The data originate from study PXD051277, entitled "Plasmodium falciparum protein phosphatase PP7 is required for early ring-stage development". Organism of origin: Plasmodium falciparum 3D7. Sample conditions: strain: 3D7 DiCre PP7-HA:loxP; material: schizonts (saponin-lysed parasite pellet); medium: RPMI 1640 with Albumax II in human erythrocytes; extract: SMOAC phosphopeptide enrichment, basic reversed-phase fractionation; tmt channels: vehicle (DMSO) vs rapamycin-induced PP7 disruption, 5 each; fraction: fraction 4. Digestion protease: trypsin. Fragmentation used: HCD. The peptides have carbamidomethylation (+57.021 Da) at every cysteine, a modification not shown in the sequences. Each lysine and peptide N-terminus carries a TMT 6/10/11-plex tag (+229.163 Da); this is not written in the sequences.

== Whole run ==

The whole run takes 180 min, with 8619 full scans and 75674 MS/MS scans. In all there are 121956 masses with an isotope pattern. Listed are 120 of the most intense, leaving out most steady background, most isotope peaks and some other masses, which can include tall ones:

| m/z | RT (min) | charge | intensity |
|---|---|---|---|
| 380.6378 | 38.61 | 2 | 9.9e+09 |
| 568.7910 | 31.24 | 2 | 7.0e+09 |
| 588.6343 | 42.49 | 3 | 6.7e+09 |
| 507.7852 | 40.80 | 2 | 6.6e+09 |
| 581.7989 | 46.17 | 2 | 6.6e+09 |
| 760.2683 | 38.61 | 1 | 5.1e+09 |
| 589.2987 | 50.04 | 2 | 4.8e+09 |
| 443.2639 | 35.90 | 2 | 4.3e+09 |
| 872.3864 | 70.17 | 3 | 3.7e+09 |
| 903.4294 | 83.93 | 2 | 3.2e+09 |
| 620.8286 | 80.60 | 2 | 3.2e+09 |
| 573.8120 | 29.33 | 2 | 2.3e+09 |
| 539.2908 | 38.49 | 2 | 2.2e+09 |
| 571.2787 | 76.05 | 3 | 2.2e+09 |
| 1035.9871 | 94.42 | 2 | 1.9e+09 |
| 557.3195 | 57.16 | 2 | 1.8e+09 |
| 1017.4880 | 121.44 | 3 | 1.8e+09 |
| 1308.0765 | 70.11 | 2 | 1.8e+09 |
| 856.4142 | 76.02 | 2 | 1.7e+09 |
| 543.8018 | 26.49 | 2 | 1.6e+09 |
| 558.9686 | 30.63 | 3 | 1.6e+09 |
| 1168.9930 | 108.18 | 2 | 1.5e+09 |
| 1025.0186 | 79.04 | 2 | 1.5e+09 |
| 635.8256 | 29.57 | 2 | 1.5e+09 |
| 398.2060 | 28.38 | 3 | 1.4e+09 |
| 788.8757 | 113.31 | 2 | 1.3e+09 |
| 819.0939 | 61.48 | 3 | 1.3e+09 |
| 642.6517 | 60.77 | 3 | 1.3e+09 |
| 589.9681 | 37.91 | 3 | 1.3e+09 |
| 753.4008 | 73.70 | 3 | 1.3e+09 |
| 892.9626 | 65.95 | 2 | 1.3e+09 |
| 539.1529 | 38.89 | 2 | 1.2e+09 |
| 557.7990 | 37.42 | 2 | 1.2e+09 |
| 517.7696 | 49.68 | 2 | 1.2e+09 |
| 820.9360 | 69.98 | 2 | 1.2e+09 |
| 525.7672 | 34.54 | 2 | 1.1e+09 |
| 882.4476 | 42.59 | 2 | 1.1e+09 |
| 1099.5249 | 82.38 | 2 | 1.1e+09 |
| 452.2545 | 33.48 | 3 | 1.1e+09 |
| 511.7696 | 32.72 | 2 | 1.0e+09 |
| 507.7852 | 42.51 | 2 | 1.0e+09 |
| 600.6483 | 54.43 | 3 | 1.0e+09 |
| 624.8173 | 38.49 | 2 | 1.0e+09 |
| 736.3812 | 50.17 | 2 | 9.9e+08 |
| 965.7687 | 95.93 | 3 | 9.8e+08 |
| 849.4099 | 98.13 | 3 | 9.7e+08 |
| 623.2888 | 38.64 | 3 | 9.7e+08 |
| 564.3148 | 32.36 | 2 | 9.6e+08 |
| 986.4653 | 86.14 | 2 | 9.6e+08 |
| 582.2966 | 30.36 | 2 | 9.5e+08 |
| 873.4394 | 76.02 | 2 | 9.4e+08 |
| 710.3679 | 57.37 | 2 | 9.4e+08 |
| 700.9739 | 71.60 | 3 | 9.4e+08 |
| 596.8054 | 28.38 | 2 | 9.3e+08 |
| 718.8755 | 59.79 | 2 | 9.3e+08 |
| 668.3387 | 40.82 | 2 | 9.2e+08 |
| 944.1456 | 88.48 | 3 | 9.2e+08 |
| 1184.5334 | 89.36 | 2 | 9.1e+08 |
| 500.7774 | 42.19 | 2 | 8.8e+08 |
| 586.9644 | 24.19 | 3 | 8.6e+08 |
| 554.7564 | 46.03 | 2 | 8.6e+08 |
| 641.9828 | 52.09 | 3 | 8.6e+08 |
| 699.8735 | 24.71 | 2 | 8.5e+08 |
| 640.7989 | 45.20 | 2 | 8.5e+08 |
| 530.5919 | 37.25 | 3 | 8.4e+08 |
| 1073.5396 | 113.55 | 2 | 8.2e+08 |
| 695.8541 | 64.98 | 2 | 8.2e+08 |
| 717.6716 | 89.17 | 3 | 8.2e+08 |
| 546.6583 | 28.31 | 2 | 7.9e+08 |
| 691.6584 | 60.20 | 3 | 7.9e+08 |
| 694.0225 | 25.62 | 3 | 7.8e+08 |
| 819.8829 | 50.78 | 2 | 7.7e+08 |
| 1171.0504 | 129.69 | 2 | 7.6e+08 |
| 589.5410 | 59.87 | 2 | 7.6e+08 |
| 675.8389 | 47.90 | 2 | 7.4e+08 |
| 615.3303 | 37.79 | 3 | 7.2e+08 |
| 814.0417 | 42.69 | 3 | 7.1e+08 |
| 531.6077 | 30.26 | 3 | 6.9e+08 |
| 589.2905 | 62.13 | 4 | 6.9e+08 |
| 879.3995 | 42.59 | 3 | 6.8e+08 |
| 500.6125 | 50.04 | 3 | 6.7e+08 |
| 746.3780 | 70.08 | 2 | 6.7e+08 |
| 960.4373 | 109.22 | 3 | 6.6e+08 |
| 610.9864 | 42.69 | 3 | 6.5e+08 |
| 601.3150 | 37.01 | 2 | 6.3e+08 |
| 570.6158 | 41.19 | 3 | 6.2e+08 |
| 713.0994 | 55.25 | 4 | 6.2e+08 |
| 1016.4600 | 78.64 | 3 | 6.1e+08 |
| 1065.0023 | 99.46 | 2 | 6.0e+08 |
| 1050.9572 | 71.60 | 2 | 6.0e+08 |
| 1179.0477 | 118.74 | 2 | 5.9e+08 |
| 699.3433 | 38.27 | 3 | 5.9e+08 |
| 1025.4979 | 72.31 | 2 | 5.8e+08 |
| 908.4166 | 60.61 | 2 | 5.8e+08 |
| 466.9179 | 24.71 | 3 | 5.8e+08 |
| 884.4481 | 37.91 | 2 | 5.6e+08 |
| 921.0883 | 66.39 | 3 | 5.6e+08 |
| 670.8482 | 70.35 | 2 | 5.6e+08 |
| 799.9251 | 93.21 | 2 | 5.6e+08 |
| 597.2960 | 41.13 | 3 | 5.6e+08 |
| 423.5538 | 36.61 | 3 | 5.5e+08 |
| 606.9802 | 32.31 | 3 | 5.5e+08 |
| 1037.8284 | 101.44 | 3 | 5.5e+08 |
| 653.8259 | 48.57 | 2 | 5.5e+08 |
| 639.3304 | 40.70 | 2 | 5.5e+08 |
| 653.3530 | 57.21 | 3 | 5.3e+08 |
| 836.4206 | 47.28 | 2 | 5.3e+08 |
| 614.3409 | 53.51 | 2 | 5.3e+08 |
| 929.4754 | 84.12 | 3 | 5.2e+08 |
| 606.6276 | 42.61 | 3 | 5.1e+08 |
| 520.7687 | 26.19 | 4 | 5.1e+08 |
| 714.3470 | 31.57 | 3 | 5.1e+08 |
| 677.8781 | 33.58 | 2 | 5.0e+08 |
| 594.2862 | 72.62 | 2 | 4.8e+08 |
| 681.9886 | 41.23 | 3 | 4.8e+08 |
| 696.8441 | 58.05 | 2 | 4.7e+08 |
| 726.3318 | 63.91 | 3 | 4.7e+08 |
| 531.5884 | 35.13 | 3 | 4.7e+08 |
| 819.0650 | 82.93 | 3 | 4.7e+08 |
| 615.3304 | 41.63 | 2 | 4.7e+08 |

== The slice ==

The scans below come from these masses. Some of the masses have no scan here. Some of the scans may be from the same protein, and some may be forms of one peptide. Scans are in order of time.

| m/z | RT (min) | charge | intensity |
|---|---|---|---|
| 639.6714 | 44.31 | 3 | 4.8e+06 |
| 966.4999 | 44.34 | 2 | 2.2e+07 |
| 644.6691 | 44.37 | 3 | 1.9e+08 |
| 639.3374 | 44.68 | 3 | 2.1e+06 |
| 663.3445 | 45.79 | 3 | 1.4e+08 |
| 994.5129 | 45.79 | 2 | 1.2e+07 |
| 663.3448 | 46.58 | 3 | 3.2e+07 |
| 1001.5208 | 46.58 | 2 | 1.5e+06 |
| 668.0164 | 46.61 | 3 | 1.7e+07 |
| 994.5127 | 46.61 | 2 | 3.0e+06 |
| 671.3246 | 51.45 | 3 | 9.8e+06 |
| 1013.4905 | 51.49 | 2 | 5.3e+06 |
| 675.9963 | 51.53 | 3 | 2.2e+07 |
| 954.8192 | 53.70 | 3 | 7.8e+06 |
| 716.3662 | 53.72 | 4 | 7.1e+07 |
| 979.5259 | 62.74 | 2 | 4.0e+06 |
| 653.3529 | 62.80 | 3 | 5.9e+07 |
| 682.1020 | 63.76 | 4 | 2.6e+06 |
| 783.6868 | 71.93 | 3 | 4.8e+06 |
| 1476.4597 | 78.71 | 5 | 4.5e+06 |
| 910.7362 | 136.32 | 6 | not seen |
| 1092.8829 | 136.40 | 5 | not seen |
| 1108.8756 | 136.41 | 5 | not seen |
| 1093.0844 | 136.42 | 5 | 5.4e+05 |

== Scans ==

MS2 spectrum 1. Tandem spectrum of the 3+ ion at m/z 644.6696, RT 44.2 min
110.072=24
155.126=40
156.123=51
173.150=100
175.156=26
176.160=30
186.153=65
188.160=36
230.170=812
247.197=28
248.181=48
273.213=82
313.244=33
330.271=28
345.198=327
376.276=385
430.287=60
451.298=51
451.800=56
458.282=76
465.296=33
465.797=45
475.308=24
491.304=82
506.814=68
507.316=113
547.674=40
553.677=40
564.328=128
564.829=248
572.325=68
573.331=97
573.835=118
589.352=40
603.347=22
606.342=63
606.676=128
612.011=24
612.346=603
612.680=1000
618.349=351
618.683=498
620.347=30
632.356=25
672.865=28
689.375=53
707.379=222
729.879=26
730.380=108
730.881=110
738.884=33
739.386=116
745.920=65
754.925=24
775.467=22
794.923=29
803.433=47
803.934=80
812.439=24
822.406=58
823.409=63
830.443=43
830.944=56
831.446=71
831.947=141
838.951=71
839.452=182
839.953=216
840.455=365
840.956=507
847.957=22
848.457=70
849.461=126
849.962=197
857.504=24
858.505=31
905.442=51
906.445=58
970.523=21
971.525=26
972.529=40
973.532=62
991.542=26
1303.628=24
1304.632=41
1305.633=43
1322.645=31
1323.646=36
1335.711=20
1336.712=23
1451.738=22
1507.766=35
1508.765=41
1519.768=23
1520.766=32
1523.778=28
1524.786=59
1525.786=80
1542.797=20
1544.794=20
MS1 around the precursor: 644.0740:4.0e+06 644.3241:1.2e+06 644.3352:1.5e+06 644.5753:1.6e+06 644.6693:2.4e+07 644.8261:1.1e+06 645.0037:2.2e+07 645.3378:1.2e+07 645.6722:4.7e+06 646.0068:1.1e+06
Peptide matches:
1. DINKT[+79.9663]DSEDK	99%
Peak assignments:
m/z 230.170: cleaved tag
m/z 345.198: b1
m/z 376.276: y1
m/z 430.287: a2
m/z 458.282: b2
m/z 465.296: b4++
m/z 491.304: y2
m/z 506.814: b5-H3PO4++
m/z 564.328: b6-H3PO4++
m/z 572.325: b3
m/z 612.011: precursor-H3PO4+++
m/z 620.347: y3
m/z 689.375: y4-H2O
m/z 707.379: y4
m/z 729.879: b9-H3PO4++
m/z 822.406: y5
m/z 905.442: y6-H3PO4
m/z 906.445: y6-H3PO4 iso1

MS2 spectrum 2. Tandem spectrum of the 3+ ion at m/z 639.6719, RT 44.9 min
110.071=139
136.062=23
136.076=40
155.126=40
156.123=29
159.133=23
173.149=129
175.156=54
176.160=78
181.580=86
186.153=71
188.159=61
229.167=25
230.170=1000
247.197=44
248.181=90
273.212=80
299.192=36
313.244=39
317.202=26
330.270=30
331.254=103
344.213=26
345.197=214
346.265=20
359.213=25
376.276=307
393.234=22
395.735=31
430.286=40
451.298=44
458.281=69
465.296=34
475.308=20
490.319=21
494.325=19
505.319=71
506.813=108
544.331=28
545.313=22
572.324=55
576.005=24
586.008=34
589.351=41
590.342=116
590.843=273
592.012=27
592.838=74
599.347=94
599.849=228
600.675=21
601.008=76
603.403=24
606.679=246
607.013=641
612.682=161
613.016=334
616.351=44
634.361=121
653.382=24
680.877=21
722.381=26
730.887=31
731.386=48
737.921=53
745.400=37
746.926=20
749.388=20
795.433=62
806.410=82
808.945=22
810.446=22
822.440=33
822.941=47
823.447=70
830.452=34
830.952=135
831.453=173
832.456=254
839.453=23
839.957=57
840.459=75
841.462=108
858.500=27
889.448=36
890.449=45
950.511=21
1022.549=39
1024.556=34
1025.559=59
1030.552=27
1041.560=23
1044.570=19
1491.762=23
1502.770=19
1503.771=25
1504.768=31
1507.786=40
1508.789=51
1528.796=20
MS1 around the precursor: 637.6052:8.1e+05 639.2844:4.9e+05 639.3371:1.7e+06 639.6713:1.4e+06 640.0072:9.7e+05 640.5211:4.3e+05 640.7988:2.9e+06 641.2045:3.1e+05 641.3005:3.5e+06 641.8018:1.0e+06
Peptide matches:
1. DINKT[+79.9663]GDEEK picked at isotope +1	99%
Peak assignments:
m/z 230.170: cleaved tag
m/z 317.202: a1
m/z 345.197: b1
m/z 376.276: y1
m/z 430.286: a2
m/z 458.281: b2
m/z 465.296: b4++
m/z 505.319: y2
m/z 506.813: b5-H3PO4++
m/z 544.331: a3
m/z 572.324: b3
m/z 592.838: b7-H3PO4++
m/z 606.679: precursor-H3PO4+++
m/z 607.013: precursor-H3PO4+++ iso1
m/z 616.351: y3-H2O
m/z 634.361: y3
m/z 680.877: y8-H3PO4++
m/z 749.388: y4
m/z 806.410: y5
m/z 889.448: y6-H3PO4
m/z 890.449: y6-H3PO4 iso1

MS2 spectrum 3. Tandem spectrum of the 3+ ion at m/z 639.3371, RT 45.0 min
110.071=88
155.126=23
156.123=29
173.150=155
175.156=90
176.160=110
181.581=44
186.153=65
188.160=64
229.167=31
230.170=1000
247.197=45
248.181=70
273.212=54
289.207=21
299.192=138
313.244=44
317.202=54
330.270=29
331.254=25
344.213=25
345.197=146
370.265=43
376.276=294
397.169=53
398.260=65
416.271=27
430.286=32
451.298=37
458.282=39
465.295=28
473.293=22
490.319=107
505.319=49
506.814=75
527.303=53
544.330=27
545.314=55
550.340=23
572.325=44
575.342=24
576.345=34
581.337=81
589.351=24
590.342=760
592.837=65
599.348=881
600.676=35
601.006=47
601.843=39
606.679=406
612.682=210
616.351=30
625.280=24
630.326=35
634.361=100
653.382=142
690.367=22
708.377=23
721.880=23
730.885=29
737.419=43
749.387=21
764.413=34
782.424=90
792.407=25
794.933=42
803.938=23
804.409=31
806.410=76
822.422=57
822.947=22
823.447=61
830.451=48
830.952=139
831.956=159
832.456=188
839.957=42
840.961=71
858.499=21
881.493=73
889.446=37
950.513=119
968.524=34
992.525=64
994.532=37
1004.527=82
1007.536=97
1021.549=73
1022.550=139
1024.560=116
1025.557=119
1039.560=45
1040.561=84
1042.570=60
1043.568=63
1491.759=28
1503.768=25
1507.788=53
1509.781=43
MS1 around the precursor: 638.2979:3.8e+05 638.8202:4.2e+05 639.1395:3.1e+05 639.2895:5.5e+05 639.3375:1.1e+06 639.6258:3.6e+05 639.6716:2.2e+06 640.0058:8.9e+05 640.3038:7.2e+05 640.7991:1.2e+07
Peptide matches:
1. DINKT[+79.9663]GDEEK	99%
Peak assignments:
m/z 230.170: cleaved tag
m/z 317.202: a1
m/z 345.197: b1
m/z 376.276: y1
m/z 430.286: a2
m/z 458.282: b2
m/z 465.295: b4++
m/z 505.319: y2
m/z 506.814: b5-H3PO4++
m/z 544.330: a3
m/z 572.325: b3
m/z 592.837: b7-H3PO4++
m/z 606.679: precursor-H3PO4+++
m/z 616.351: y3-H2O
m/z 634.361: y3
m/z 721.880: b9-H3PO4++
m/z 737.419: y9-H3PO4++
m/z 749.387: y4
m/z 806.410: y5
m/z 889.446: y6-H3PO4

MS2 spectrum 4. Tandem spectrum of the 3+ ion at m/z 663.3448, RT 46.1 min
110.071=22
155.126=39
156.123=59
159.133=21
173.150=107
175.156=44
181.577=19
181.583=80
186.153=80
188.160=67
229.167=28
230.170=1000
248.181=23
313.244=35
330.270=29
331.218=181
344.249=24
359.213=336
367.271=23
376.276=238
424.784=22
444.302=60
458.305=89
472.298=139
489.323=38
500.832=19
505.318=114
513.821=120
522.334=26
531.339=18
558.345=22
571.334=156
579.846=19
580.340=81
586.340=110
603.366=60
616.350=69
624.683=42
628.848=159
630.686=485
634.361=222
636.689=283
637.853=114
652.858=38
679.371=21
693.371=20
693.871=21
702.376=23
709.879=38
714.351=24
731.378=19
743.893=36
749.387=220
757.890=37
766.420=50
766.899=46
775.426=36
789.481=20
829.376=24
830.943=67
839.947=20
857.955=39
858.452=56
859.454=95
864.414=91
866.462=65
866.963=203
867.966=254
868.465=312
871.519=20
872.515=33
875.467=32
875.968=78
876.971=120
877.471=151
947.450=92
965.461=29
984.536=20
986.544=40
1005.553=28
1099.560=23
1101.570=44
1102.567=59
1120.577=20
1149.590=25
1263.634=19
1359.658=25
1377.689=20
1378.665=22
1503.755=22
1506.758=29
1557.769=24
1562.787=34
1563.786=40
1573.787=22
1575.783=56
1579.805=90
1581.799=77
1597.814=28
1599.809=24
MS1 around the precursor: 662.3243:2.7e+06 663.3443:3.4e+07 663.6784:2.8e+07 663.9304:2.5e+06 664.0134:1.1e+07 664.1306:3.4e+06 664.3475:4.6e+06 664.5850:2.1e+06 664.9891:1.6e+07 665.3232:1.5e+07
Peptide matches:
1. EINKT[+79.9663]DDEEK	99%
Peak assignments:
m/z 230.170: cleaved tag
m/z 331.218: a1
m/z 359.213: b1
m/z 376.276: y1
m/z 444.302: a2
m/z 472.298: b2
m/z 505.318: y2
m/z 513.821: b5-H3PO4++
m/z 558.345: a3
m/z 571.334: b6-H3PO4++
m/z 586.340: b3
m/z 616.350: y3-H2O
m/z 628.848: b7-H3PO4++
m/z 630.686: precursor-H3PO4+++
m/z 634.361: y3
m/z 652.858: y7-H3PO4++
m/z 693.371: b8-H3PO4++
m/z 693.871: b8-H3PO4++ iso1
m/z 709.879: y8-H3PO4++
m/z 731.378: y4-H2O
m/z 749.387: y4
m/z 757.890: b9-H3PO4++
m/z 766.420: y9-H3PO4++
m/z 864.414: y5
m/z 947.450: y6-H3PO4

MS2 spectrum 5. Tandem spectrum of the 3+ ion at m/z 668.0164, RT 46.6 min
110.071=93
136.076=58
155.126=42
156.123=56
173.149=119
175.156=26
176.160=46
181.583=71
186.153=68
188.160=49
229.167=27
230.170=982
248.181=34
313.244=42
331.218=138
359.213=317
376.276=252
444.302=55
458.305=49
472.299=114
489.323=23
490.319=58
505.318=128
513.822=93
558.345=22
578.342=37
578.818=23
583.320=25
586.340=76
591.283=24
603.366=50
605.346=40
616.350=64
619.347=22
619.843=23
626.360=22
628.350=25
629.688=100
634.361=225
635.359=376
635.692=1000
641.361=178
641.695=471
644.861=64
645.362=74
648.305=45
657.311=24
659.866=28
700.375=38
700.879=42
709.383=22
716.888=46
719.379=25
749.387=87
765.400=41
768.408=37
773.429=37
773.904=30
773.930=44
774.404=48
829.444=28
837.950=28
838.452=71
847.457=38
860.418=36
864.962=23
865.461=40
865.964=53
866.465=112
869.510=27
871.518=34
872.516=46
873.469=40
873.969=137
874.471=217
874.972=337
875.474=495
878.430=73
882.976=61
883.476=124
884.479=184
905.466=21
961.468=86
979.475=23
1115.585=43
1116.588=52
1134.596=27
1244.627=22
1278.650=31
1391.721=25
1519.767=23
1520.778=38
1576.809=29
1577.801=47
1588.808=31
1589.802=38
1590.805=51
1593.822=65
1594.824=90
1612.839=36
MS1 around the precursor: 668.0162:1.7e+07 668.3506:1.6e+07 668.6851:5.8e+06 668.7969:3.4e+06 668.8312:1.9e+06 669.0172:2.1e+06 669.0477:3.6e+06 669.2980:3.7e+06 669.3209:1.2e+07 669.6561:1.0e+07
Peptide matches:
1. EINKT[+79.9663]EDEEK	99%
Peak assignments:
m/z 230.170: cleaved tag
m/z 331.218: a1
m/z 359.213: b1
m/z 376.276: y1
m/z 444.302: a2
m/z 472.299: b2
m/z 505.318: y2
m/z 513.822: b5-H3PO4++
m/z 558.345: a3
m/z 578.342: b6-H3PO4++
m/z 586.340: b3
m/z 616.350: y3-H2O
m/z 634.361: y3
m/z 635.359: precursor-H3PO4+++
m/z 659.866: y7-H3PO4++
m/z 700.375: b8-H3PO4++
m/z 700.879: b8-H3PO4++ iso1
m/z 716.888: y8-H3PO4++
m/z 749.387: y4
m/z 773.429: y9-H3PO4++
m/z 773.930: y9-H3PO4++ iso1
m/z 860.418: y5-H2O
m/z 878.430: y5
m/z 961.468: y6-H3PO4

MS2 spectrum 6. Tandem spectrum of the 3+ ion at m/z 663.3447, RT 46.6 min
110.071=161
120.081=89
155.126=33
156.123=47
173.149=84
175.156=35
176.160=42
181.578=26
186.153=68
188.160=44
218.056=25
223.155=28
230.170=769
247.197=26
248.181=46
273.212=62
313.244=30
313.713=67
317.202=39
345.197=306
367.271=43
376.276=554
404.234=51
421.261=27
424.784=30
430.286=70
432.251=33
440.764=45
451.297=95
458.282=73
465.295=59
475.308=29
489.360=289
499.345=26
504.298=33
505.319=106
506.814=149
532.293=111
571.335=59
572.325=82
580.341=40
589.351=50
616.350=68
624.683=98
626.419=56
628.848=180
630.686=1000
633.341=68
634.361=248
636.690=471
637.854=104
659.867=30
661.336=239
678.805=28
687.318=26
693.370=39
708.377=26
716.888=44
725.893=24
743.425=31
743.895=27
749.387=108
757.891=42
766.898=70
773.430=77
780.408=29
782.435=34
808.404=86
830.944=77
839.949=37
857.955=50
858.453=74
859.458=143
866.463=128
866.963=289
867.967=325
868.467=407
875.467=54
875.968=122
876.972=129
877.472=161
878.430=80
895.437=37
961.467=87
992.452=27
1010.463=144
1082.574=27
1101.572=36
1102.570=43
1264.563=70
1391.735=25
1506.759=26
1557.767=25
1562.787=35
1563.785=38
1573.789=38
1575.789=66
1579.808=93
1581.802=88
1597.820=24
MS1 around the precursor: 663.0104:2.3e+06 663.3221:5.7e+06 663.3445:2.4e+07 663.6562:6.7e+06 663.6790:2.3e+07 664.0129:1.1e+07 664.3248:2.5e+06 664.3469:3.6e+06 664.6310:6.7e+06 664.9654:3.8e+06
Peptide matches:
1. DINKT[+79.9663]EDEEK	99%
Peak assignments:
m/z 230.170: cleaved tag
m/z 317.202: a1
m/z 345.197: b1
m/z 376.276: y1
m/z 430.286: a2
m/z 458.282: b2
m/z 465.295: b4++
m/z 505.319: y2
m/z 506.814: b5-H3PO4++
m/z 571.335: b6-H3PO4++
m/z 572.325: b3
m/z 616.350: y3-H2O
m/z 628.848: b7-H3PO4++
m/z 630.686: precursor-H3PO4+++
m/z 634.361: y3
m/z 659.867: y7-H3PO4++
m/z 693.370: b8-H3PO4++
m/z 716.888: y8-H3PO4++
m/z 749.387: y4
m/z 757.891: b9-H3PO4++
m/z 773.430: y9-H3PO4++
m/z 878.430: y5
m/z 961.467: y6-H3PO4

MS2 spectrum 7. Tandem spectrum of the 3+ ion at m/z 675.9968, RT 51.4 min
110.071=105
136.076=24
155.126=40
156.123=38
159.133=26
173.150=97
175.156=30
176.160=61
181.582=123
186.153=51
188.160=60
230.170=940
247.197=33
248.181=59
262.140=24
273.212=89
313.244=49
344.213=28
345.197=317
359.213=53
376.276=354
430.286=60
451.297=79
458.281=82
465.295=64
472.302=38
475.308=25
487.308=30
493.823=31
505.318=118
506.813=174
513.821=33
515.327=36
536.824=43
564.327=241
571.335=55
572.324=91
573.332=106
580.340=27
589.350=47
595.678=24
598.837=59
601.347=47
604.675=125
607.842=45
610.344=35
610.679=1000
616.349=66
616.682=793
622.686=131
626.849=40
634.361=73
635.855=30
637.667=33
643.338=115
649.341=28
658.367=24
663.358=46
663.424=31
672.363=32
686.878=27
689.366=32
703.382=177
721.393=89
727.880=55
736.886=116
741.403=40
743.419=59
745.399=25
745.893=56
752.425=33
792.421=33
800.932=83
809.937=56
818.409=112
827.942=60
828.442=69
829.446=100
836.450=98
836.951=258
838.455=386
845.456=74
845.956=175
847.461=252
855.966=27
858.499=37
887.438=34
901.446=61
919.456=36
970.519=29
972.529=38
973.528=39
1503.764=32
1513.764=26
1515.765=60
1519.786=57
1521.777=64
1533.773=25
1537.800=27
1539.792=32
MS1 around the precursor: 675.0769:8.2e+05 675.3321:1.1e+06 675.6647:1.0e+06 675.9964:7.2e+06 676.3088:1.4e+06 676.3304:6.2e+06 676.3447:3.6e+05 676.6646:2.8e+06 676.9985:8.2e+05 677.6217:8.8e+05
Peptide matches:
1. DINKT[+79.9663]DS[+79.9663]EEK	99%
Peak assignments:
m/z 230.170: cleaved tag
m/z 345.197: b1
m/z 376.276: y1
m/z 430.286: a2
m/z 458.281: b2
m/z 465.295: b4++
m/z 487.308: y2-H2O
m/z 505.318: y2
m/z 506.813: b5-H3PO4++
m/z 564.327: b6-H3PO4++
m/z 572.324: b3
m/z 616.349: y3-H2O
m/z 634.361: y3
m/z 643.338: precursor-H3PO4+++
m/z 703.382: y4-H3PO4
m/z 818.409: y5-H3PO4

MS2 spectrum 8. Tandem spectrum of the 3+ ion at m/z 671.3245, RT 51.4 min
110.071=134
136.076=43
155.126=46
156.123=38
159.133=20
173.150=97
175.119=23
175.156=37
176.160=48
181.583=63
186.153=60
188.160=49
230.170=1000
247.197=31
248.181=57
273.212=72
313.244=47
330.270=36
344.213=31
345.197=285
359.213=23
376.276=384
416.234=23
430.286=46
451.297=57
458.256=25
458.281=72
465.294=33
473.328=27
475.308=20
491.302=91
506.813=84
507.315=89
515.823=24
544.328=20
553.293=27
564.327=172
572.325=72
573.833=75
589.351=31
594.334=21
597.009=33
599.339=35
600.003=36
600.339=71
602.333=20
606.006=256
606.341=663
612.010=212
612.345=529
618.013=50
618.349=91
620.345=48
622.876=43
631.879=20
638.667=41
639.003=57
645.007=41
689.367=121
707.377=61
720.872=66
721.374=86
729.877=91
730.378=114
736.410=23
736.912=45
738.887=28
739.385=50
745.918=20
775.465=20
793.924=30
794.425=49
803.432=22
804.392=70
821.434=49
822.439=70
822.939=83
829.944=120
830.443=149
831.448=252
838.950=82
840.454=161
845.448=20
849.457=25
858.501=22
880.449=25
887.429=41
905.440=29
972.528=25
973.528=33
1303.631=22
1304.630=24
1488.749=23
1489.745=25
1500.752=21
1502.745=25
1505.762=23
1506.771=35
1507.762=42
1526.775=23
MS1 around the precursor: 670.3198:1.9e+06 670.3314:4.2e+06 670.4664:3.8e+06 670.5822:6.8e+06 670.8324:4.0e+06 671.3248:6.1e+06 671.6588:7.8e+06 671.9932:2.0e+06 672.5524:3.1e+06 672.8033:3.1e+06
Compared with scan 1, the neutral mass is about 79.96 Da heavier. Shared peaks include that scan's b1, b2, b3, b4++, y1, y2 and y3.
Peptide matches:
1. DINKT[+79.9663]DS[+79.9663]EDK	99%
Peak assignments:
m/z 230.170: cleaved tag
m/z 345.197: b1
m/z 376.276: y1
m/z 430.286: a2
m/z 458.281: b2
m/z 465.294: b4++
m/z 491.302: y2
m/z 506.813: b5-H3PO4++
m/z 507.315: b5-H3PO4++ iso1
m/z 544.328: a3
m/z 564.327: b6-H3PO4++
m/z 572.325: b3
m/z 602.333: y3-H2O
m/z 620.345: y3
m/z 638.667: precursor-H3PO4+++
m/z 639.003: precursor-H3PO4+++ iso1
m/z 689.367: y4-H3PO4
m/z 804.392: y5-H3PO4

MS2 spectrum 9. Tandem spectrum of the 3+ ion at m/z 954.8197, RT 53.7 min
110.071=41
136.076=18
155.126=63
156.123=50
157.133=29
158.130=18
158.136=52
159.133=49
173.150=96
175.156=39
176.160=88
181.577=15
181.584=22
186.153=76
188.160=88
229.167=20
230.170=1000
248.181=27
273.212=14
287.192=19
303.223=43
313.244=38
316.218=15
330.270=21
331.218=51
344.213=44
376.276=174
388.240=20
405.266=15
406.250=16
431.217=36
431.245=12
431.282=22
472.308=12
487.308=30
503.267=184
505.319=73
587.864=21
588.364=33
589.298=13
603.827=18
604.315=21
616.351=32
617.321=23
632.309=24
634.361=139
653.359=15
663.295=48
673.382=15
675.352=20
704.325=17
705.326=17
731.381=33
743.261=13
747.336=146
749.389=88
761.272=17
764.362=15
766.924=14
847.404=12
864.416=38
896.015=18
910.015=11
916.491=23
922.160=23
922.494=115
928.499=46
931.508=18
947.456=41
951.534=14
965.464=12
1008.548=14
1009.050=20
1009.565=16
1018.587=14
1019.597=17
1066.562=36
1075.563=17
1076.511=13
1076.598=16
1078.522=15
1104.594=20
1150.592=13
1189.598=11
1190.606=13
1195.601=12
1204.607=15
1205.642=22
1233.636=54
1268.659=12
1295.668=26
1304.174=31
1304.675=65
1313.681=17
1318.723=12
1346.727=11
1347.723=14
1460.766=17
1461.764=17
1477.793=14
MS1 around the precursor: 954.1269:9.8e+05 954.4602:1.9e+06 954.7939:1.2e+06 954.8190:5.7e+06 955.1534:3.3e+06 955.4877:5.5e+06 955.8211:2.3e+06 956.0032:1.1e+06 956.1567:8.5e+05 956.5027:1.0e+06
Against scan 4, the neutral mass is about 874.42 Da heavier. Recurring here: scan 4's y1, y2, y3, y4 and y5. Shifted by that mass: scan 4's b1 to 1233.636 (b7 here), b2 to 1346.727 (b8 here), b3 to 1460.766 (b9 here).
Peptide matches:
1. TGDEDKEINKT[+79.9663]DDEEK	99%
Peak assignments:
m/z 230.170: cleaved tag
m/z 303.223: a1
m/z 331.218: b1
m/z 376.276: y1
m/z 388.240: b2
m/z 487.308: y2-H2O
m/z 503.267: b3
m/z 505.319: y2
m/z 604.315: a4
m/z 616.351: y3-H2O
m/z 617.321: b7++
m/z 632.309: b4
m/z 634.361: y3
m/z 731.381: y4-H2O
m/z 747.336: b5
m/z 749.389: y4
m/z 864.416: y5
m/z 922.160: precursor-H3PO4+++
m/z 947.456: y6-H3PO4
m/z 1008.548: b12-H3PO4++
m/z 1009.050: b12-H3PO4++ iso1
m/z 1009.565: y11-H3PO4++
m/z 1076.598: a6
m/z 1104.594: b6
m/z 1205.642: a7
m/z 1233.636: b7
m/z 1318.723: a8
m/z 1346.727: b8
m/z 1347.723: b8 iso1
m/z 1460.766: b9
m/z 1461.764: b9 iso1

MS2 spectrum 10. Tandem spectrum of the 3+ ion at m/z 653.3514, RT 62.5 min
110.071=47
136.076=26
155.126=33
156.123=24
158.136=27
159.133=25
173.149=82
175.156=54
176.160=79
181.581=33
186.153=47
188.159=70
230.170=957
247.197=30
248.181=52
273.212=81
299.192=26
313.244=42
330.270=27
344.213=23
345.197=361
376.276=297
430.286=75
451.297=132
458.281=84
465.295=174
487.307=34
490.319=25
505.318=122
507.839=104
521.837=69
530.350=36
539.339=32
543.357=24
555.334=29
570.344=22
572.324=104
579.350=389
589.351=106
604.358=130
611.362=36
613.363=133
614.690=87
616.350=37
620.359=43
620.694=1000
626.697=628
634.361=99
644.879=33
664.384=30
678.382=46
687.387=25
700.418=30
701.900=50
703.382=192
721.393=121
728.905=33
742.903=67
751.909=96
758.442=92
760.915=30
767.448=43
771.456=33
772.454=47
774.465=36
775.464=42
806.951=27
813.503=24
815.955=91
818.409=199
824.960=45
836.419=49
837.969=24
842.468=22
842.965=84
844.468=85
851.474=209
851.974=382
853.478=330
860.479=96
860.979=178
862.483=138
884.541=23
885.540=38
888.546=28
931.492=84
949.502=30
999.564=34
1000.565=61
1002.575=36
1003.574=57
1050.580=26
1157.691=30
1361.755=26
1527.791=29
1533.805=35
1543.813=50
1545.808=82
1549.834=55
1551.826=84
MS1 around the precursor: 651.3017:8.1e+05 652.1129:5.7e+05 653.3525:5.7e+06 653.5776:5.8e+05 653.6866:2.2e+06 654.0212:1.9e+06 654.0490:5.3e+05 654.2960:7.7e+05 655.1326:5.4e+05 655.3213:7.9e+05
Peptide matches:
1. DINKIDS[+79.9663]EEK	99%
Peak assignments:
m/z 230.170: cleaved tag
m/z 345.197: b1
m/z 376.276: y1
m/z 430.286: a2
m/z 458.281: b2
m/z 465.295: b4++
m/z 487.307: y2-H2O
m/z 505.318: y2
m/z 521.837: b5++
m/z 570.344: b6-H2O++
m/z 572.324: b3
m/z 579.350: b6++
m/z 616.350: y3-H2O
m/z 620.694: precursor-H3PO4+++
m/z 634.361: y3
m/z 644.879: y7-H3PO4++
m/z 678.382: b8-H3PO4++
m/z 700.418: int NKID
m/z 701.900: y8-H3PO4++
m/z 703.382: y4-H3PO4
m/z 742.903: b9-H3PO4++
m/z 758.442: y9-H3PO4++
m/z 818.409: y5-H3PO4
m/z 931.492: y6-H3PO4
m/z 1157.691: b6

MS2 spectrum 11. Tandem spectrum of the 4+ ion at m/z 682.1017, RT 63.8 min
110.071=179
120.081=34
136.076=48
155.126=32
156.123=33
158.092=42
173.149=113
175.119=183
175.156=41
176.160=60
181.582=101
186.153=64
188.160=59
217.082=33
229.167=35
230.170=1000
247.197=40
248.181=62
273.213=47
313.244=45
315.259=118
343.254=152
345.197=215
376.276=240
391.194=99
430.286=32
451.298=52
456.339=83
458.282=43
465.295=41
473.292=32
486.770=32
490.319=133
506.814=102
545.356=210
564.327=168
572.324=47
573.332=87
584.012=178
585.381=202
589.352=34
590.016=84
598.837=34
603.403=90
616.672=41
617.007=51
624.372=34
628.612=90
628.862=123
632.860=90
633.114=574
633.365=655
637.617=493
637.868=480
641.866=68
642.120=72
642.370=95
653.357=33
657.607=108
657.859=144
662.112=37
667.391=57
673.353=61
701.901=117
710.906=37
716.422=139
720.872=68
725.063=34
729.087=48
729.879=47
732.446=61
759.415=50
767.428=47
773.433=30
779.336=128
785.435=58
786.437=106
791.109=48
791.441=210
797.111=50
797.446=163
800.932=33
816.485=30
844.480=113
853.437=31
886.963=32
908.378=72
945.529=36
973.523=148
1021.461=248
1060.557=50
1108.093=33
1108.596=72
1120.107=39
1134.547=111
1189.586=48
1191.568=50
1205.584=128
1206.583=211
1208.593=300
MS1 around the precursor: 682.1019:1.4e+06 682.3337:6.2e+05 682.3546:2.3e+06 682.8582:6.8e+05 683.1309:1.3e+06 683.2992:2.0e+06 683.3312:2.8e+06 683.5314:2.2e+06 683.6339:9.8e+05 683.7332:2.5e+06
Relative to scan 8, the neutral mass is about 713.43 Da heavier. Shared peaks include scan 8's b1, b2, b3, b4++ and y1.
Peptide matches:
1. DINKT[+79.9663]DS[+79.9663]EDKEINK	99%
Peak assignments:
m/z 230.170: cleaved tag
m/z 345.197: b1
m/z 376.276: y1
m/z 430.286: a2
m/z 458.282: b2
m/z 465.295: b4++
m/z 473.292: y2-NH3
m/z 490.319: y2
m/z 506.814: b5-H3PO4++
m/z 545.356: y5++
m/z 564.327: b6-H3PO4++
m/z 572.324: b3
m/z 603.403: y3
m/z 657.607: precursor-H3PO4++++
m/z 657.859: precursor-H3PO4++++ iso1
m/z 667.391: y7++
m/z 701.901: y8-H3PO4++
m/z 732.446: y4
m/z 759.415: y9-H3PO4++
m/z 1208.593: b6-NH3

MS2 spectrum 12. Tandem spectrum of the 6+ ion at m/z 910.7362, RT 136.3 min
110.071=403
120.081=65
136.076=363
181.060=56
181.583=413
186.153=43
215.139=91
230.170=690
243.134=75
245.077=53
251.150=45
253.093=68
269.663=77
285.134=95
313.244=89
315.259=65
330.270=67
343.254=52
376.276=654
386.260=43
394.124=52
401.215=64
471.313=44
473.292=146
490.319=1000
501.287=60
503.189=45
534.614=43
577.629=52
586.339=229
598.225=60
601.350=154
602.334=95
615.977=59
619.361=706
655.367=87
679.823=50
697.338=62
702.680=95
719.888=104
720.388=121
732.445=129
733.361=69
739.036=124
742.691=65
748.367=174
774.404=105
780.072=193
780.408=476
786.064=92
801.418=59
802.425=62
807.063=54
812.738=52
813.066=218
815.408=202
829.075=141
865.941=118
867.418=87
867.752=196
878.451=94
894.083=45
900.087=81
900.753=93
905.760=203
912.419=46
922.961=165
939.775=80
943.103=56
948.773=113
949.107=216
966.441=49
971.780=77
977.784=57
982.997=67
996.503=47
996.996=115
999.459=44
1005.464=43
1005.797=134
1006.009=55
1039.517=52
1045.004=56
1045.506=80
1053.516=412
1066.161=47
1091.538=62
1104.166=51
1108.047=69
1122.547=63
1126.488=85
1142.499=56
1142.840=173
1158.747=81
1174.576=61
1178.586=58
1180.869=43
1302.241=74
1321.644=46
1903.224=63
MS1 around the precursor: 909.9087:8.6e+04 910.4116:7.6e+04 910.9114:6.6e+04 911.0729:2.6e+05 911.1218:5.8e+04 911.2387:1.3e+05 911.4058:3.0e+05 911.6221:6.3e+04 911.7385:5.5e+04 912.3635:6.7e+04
Peptide matches:
1. LQDNDKHEYENFNHLEDDESTYDDLSYDHFT[+79.9663]DDELENK	85%
2. LQDNDKHEYENFNHLEDDESTYDDLS[+79.9663]YDHFTDDELENK	5%
Positional isomers that this scan does not fully resolve.
Peak assignments (first sequence):
m/z 110.071: imm H
m/z 120.081: imm F
m/z 136.076: imm Y
m/z 215.139: int LE-CO
m/z 230.170: cleaved tag
m/z 243.134: int LE
m/z 245.077: int ED
m/z 251.150: int HL
m/z 253.093: int DH
m/z 285.134: int HF
m/z 315.259: a1
m/z 343.254: b1
m/z 376.276: y1
m/z 394.124: int YDD
m/z 471.313: b2
m/z 473.292: y2-NH3
m/z 490.319: y2
m/z 503.189: int SYDH
m/z 534.614: b9+++
m/z 577.629: b10+++
m/z 586.339: b3
m/z 601.350: y3-H2O
m/z 602.334: y3-NH3
m/z 619.361: y3
m/z 655.367: b7++
m/z 702.680: b13+++
m/z 719.888: b8++
m/z 720.388: b8++ iso1
m/z 732.445: y4
m/z 748.367: b14+++
m/z 786.064: b15+++
m/z 801.418: b9++
m/z 815.408: b5
m/z 829.075: b16+++
m/z 865.941: b10++
m/z 867.418: b17+++
m/z 867.752: b17+++ iso1
m/z 905.760: b18+++
m/z 912.419: y13-H3PO4++
m/z 922.961: b11++
m/z 948.773: b19+++
m/z 949.107: b19+++ iso1
m/z 977.784: b20+++
m/z 996.503: b12++
m/z 1045.004: b13-NH3++
m/z 1045.506: b13-NH3++ iso1
m/z 1053.516: b13++
m/z 1091.538: y7
m/z 1104.166: b23+++
m/z 1142.499: b24+++
m/z 1142.840: b24+++ iso1
m/z 1174.576: y8-H3PO4
m/z 1178.586: b15++
m/z 1321.644: y9-H3PO4

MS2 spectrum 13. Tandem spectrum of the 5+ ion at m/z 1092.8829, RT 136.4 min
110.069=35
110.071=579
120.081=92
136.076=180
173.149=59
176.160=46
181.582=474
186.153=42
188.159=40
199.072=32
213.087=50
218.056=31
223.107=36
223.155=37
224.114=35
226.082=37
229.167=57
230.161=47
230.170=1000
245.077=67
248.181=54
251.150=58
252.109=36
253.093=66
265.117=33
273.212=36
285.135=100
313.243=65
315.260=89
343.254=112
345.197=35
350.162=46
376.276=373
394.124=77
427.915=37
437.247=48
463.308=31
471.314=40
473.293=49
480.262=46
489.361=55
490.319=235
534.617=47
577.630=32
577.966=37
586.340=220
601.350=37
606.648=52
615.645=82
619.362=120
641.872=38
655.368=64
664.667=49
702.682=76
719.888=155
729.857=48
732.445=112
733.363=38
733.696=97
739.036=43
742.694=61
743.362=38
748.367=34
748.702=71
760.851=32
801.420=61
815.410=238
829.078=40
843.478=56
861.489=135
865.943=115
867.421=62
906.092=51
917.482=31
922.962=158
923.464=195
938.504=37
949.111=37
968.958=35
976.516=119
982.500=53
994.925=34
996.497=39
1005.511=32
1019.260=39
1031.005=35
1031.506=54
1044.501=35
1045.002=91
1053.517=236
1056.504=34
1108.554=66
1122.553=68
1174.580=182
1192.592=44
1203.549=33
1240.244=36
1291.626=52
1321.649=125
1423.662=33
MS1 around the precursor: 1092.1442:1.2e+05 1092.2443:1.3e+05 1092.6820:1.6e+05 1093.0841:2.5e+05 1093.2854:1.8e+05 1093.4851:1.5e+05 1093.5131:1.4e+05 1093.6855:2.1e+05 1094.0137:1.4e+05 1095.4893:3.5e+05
Peptide matches:
1. LQDNDKHEYENFNHLEDDESTYDDLSYDHFT[+79.9663]DDELENK picked at isotope +1	90%
Peak assignments:
m/z 110.071: imm H
m/z 120.081: imm F
m/z 136.076: imm Y
m/z 223.155: int HL-CO
m/z 224.114: int NH-CO
m/z 230.170: cleaved tag
m/z 245.077: int ED
m/z 251.150: int HL
m/z 252.109: int NH
m/z 253.093: int DH
m/z 265.117: int TY
m/z 285.135: int HF
m/z 315.260: a1
m/z 343.254: b1
m/z 376.276: y1
m/z 394.124: int YDD
m/z 437.247: b7+++
m/z 471.314: b2
m/z 473.293: y2-NH3
m/z 480.262: b8+++
m/z 490.319: y2
m/z 534.617: b9+++
m/z 577.630: b10+++
m/z 577.966: b10+++ iso1
m/z 586.340: b3
m/z 601.350: y3-H2O
m/z 615.645: b11+++
m/z 619.362: y3
m/z 655.368: b7++
m/z 664.667: b12+++
m/z 702.682: b13+++
m/z 719.888: b8++
m/z 729.857: y10-H3PO4++
m/z 732.445: y4
m/z 748.367: b14+++
m/z 748.702: b14+++ iso1
m/z 801.420: b9++
m/z 815.410: b5
m/z 829.078: b16+++
m/z 843.478: y5-H2O
m/z 861.489: y5
m/z 865.943: b10++
m/z 867.421: b17+++
m/z 922.962: b11++
m/z 923.464: b11++ iso1
m/z 968.958: y14-H3PO4++
m/z 976.516: y6
m/z 996.497: b12++
m/z 1045.002: b13-NH3++
m/z 1053.517: b13++
m/z 1174.580: y8-H3PO4
m/z 1291.626: b17-H2O++
m/z 1321.649: y9-H3PO4

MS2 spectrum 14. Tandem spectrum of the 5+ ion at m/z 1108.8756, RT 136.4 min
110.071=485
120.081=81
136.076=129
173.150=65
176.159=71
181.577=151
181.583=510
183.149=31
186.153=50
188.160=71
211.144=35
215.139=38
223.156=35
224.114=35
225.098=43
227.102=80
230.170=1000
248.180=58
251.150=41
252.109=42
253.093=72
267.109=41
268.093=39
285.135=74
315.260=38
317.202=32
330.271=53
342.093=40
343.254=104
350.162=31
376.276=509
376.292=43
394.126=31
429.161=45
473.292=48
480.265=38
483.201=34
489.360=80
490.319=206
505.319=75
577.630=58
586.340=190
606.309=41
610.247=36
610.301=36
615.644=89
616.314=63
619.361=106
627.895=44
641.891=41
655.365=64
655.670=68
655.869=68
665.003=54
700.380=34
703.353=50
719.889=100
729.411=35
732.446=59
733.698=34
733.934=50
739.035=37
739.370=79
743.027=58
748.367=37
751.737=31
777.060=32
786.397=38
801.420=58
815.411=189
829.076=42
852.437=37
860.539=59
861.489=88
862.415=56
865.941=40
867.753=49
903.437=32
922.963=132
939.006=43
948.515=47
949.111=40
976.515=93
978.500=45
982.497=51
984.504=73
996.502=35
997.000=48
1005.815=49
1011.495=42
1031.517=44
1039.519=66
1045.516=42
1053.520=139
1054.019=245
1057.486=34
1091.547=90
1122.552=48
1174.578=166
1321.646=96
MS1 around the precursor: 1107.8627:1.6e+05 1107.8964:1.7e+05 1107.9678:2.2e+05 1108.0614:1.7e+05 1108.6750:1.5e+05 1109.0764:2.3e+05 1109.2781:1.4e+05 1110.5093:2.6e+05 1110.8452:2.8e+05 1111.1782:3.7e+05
Peptide matches:
1. LQDNDKHEYENFNHLEDDES[+79.9663]TYDDLSYDHFT[+79.9663]DDELENK picked at isotope +1	30%
2. LQDNDKHEYENFNHLEDDESTYDDLS[+79.9663]YDHFT[+79.9663]DDELENK picked at isotope +1	20%
3. LQDNDKHEYENFNHLEDDEST[+79.9663]YDDLSYDHFT[+79.9663]DDELENK picked at isotope +1	20%
4. LQDNDKHEYENFNHLEDDESTY[+79.9663]DDLSYDHFT[+79.9663]DDELENK picked at isotope +1	15%
Positional isomers that this scan does not fully resolve.
Peak assignments (first sequence):
m/z 110.071: imm H
m/z 120.081: imm F
m/z 136.076: imm Y
m/z 223.156: int HL-CO
m/z 224.114: int NH-CO
m/z 225.098: int DH-CO
m/z 230.170: cleaved tag
m/z 251.150: int HL
m/z 252.109: int NH
m/z 253.093: int DH
m/z 267.109: int HE
m/z 285.135: int HF
m/z 315.260: a1
m/z 343.254: b1
m/z 376.276: y1
m/z 394.126: int YDD
m/z 473.292: y2-NH3
m/z 480.265: b8+++
m/z 490.319: y2
m/z 577.630: b10+++
m/z 586.340: b3
m/z 615.644: b11+++
m/z 619.361: y3
m/z 655.365: b7++
m/z 655.869: b7++ iso1
m/z 700.380: b4
m/z 719.889: b8++
m/z 732.446: y4
m/z 748.367: b14+++
m/z 801.420: b9++
m/z 815.411: b5
m/z 829.076: b16+++
m/z 861.489: y5
m/z 865.941: b10++
m/z 922.963: b11++
m/z 976.515: y6
m/z 996.502: b12++
m/z 997.000: b12++ iso1
m/z 1053.520: b13++
m/z 1054.019: b13++ iso1
m/z 1091.547: y7
m/z 1174.578: y8-H3PO4
m/z 1321.646: y9-H3PO4

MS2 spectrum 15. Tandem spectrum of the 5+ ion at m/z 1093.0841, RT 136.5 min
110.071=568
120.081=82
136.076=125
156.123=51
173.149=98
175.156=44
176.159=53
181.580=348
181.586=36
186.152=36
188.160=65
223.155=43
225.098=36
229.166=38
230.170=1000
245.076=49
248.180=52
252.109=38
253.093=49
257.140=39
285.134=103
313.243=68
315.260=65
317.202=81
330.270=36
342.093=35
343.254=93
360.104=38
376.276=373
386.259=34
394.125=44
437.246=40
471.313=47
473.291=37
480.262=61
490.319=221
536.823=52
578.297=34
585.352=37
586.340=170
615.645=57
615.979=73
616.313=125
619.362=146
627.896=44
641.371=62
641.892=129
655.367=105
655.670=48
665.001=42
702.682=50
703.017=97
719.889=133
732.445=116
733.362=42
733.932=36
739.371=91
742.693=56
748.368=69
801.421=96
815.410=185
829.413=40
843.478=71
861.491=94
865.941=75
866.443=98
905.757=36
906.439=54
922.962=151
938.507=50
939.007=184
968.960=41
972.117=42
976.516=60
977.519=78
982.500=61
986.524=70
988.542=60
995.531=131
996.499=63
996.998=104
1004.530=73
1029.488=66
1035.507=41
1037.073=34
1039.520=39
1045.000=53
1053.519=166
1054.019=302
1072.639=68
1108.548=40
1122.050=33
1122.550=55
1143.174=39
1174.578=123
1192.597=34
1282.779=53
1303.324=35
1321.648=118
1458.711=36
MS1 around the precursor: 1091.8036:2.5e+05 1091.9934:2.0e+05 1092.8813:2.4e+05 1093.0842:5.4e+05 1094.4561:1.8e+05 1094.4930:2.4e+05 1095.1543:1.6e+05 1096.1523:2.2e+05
Peptide matches:
1. LQDNDKHEYENFNHLEDDESTYDDLSYDHFT[+79.9663]DDELENK picked at isotope +2	90%
2. LQDNDKHEYENFNHLEDDESTYDDLS[+79.9663]YDHFTDDELENK picked at isotope +2	5%
Positional isomers that this scan does not fully resolve.
Peak assignments (first sequence):
m/z 110.071: imm H
m/z 120.081: imm F
m/z 136.076: imm Y
m/z 225.098: int DH-CO
m/z 230.170: cleaved tag
m/z 245.076: int ED
m/z 252.109: int NH
m/z 253.093: int DH
m/z 257.140: int HF-CO
m/z 285.134: int HF
m/z 315.260: a1
m/z 342.093: int EDD-H2O
m/z 343.254: b1
m/z 360.104: int EDD
m/z 376.276: y1
m/z 394.125: int YDD
m/z 437.246: b7+++
m/z 471.313: b2
m/z 473.291: y2-NH3
m/z 480.262: b8+++
m/z 490.319: y2
m/z 586.340: b3
m/z 615.645: b11+++
m/z 615.979: b11+++ iso1
m/z 616.313: b11+++ iso2
m/z 619.362: y3
m/z 655.367: b7++
m/z 702.682: b13+++
m/z 703.017: b13+++ iso1
m/z 719.889: b8++
m/z 732.445: y4
m/z 748.368: b14+++
m/z 801.421: b9++
m/z 815.410: b5
m/z 843.478: y5-H2O
m/z 861.491: y5
m/z 865.941: b10++
m/z 866.443: b10++ iso1
m/z 905.757: b18+++
m/z 922.962: b11++
m/z 968.960: y14-H3PO4++
m/z 976.516: y6
m/z 977.519: y6 iso1
m/z 996.499: b12++
m/z 996.998: b12++ iso1
m/z 1045.000: b13-NH3++
m/z 1053.519: b13++
m/z 1054.019: b13++ iso1
m/z 1122.050: b14++
m/z 1122.550: b14++ iso1
m/z 1174.578: y8-H3PO4
m/z 1321.648: y9-H3PO4
m/z 1458.711: y10-H3PO4

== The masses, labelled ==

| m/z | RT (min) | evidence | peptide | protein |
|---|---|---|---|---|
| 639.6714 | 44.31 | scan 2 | DINKT[+79.9663]GDEEK picked at isotope +1 | FPL domain-containing protein (A0A143ZX45) |
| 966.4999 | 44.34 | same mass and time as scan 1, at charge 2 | DINKT[+79.9663]DSEDK | FPL domain-containing protein (A0A143ZX45) |
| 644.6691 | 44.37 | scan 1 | DINKT[+79.9663]DSEDK | FPL domain-containing protein (A0A143ZX45) |
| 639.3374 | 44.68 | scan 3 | DINKT[+79.9663]GDEEK | FPL domain-containing protein (A0A143ZX45) |
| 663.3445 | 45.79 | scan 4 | EINKT[+79.9663]DDEEK | FPL domain-containing protein (A0A143ZX45) |
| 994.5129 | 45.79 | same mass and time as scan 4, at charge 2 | EINKT[+79.9663]DDEEK | FPL domain-containing protein (A0A143ZX45) |
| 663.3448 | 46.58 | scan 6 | DINKT[+79.9663]EDEEK | FPL domain-containing protein (A0A143ZX45) |
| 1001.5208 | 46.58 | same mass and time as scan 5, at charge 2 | EINKT[+79.9663]EDEEK | FPL domain-containing protein (A0A143ZX45) |
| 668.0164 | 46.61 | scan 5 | EINKT[+79.9663]EDEEK | FPL domain-containing protein (A0A143ZX45) |
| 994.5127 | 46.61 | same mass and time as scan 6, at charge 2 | DINKT[+79.9663]EDEEK | FPL domain-containing protein (A0A143ZX45) |
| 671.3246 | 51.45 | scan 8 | DINKT[+79.9663]DS[+79.9663]EDK | FPL domain-containing protein (A0A143ZX45) |
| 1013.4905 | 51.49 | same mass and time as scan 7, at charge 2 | DINKT[+79.9663]DS[+79.9663]EEK | FPL domain-containing protein (A0A143ZX45) |
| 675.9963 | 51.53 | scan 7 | DINKT[+79.9663]DS[+79.9663]EEK | FPL domain-containing protein (A0A143ZX45) |
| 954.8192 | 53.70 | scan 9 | TGDEDKEINKT[+79.9663]DDEEK | FPL domain-containing protein (A0A143ZX45) |
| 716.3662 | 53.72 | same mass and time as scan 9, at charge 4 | TGDEDKEINKT[+79.9663]DDEEK | FPL domain-containing protein (A0A143ZX45) |
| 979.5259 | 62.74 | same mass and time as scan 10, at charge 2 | DINKIDS[+79.9663]EEK | FPL domain-containing protein (A0A143ZX45) |
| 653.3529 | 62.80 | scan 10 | DINKIDS[+79.9663]EEK | FPL domain-containing protein (A0A143ZX45) |
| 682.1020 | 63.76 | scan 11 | DINKT[+79.9663]DS[+79.9663]EDKEINK | FPL domain-containing protein (A0A143ZX45) |
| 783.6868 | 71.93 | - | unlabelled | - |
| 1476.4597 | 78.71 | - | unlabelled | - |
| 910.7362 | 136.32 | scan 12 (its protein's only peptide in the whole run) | LQDNDKHEYENFNHLEDDESTYDDLSYDHFT[+79.9663]DDELENK (site uncertain) | RTR1 domain-containing protein, putative (O96219) (rests on one peptide) |
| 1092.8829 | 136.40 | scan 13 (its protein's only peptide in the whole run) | LQDNDKHEYENFNHLEDDESTYDDLSYDHFT[+79.9663]DDELENK picked at isotope +1 | RTR1 domain-containing protein, putative (O96219) (rests on one peptide) |
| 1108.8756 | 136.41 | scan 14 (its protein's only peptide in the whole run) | LQDNDKHEYENFNHLEDDES[+79.9663]TYDDLSYDHFT[+79.9663]DDELENK picked at isotope +1 (only a guess) | RTR1 domain-containing protein, putative (O96219), if the peptide is right (rests on one peptide) |
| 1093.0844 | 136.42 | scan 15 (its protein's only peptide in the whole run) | LQDNDKHEYENFNHLEDDESTYDDLSYDHFT[+79.9663]DDELENK picked at isotope +2 (site uncertain) | RTR1 domain-containing protein, putative (O96219) (rests on one peptide) |

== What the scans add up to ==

- Scans 1, 2, 3, 4, 5, 6, 7, 8, 9, 10 and 11: 9 peptides of FPL domain-containing protein (PF3D7_0619000.2, A0A143ZX45). These scans cover residues 1065-1084, 1095-1124, 1145-1154, 1165-1174 and 1185-1194 of its 1797 residues.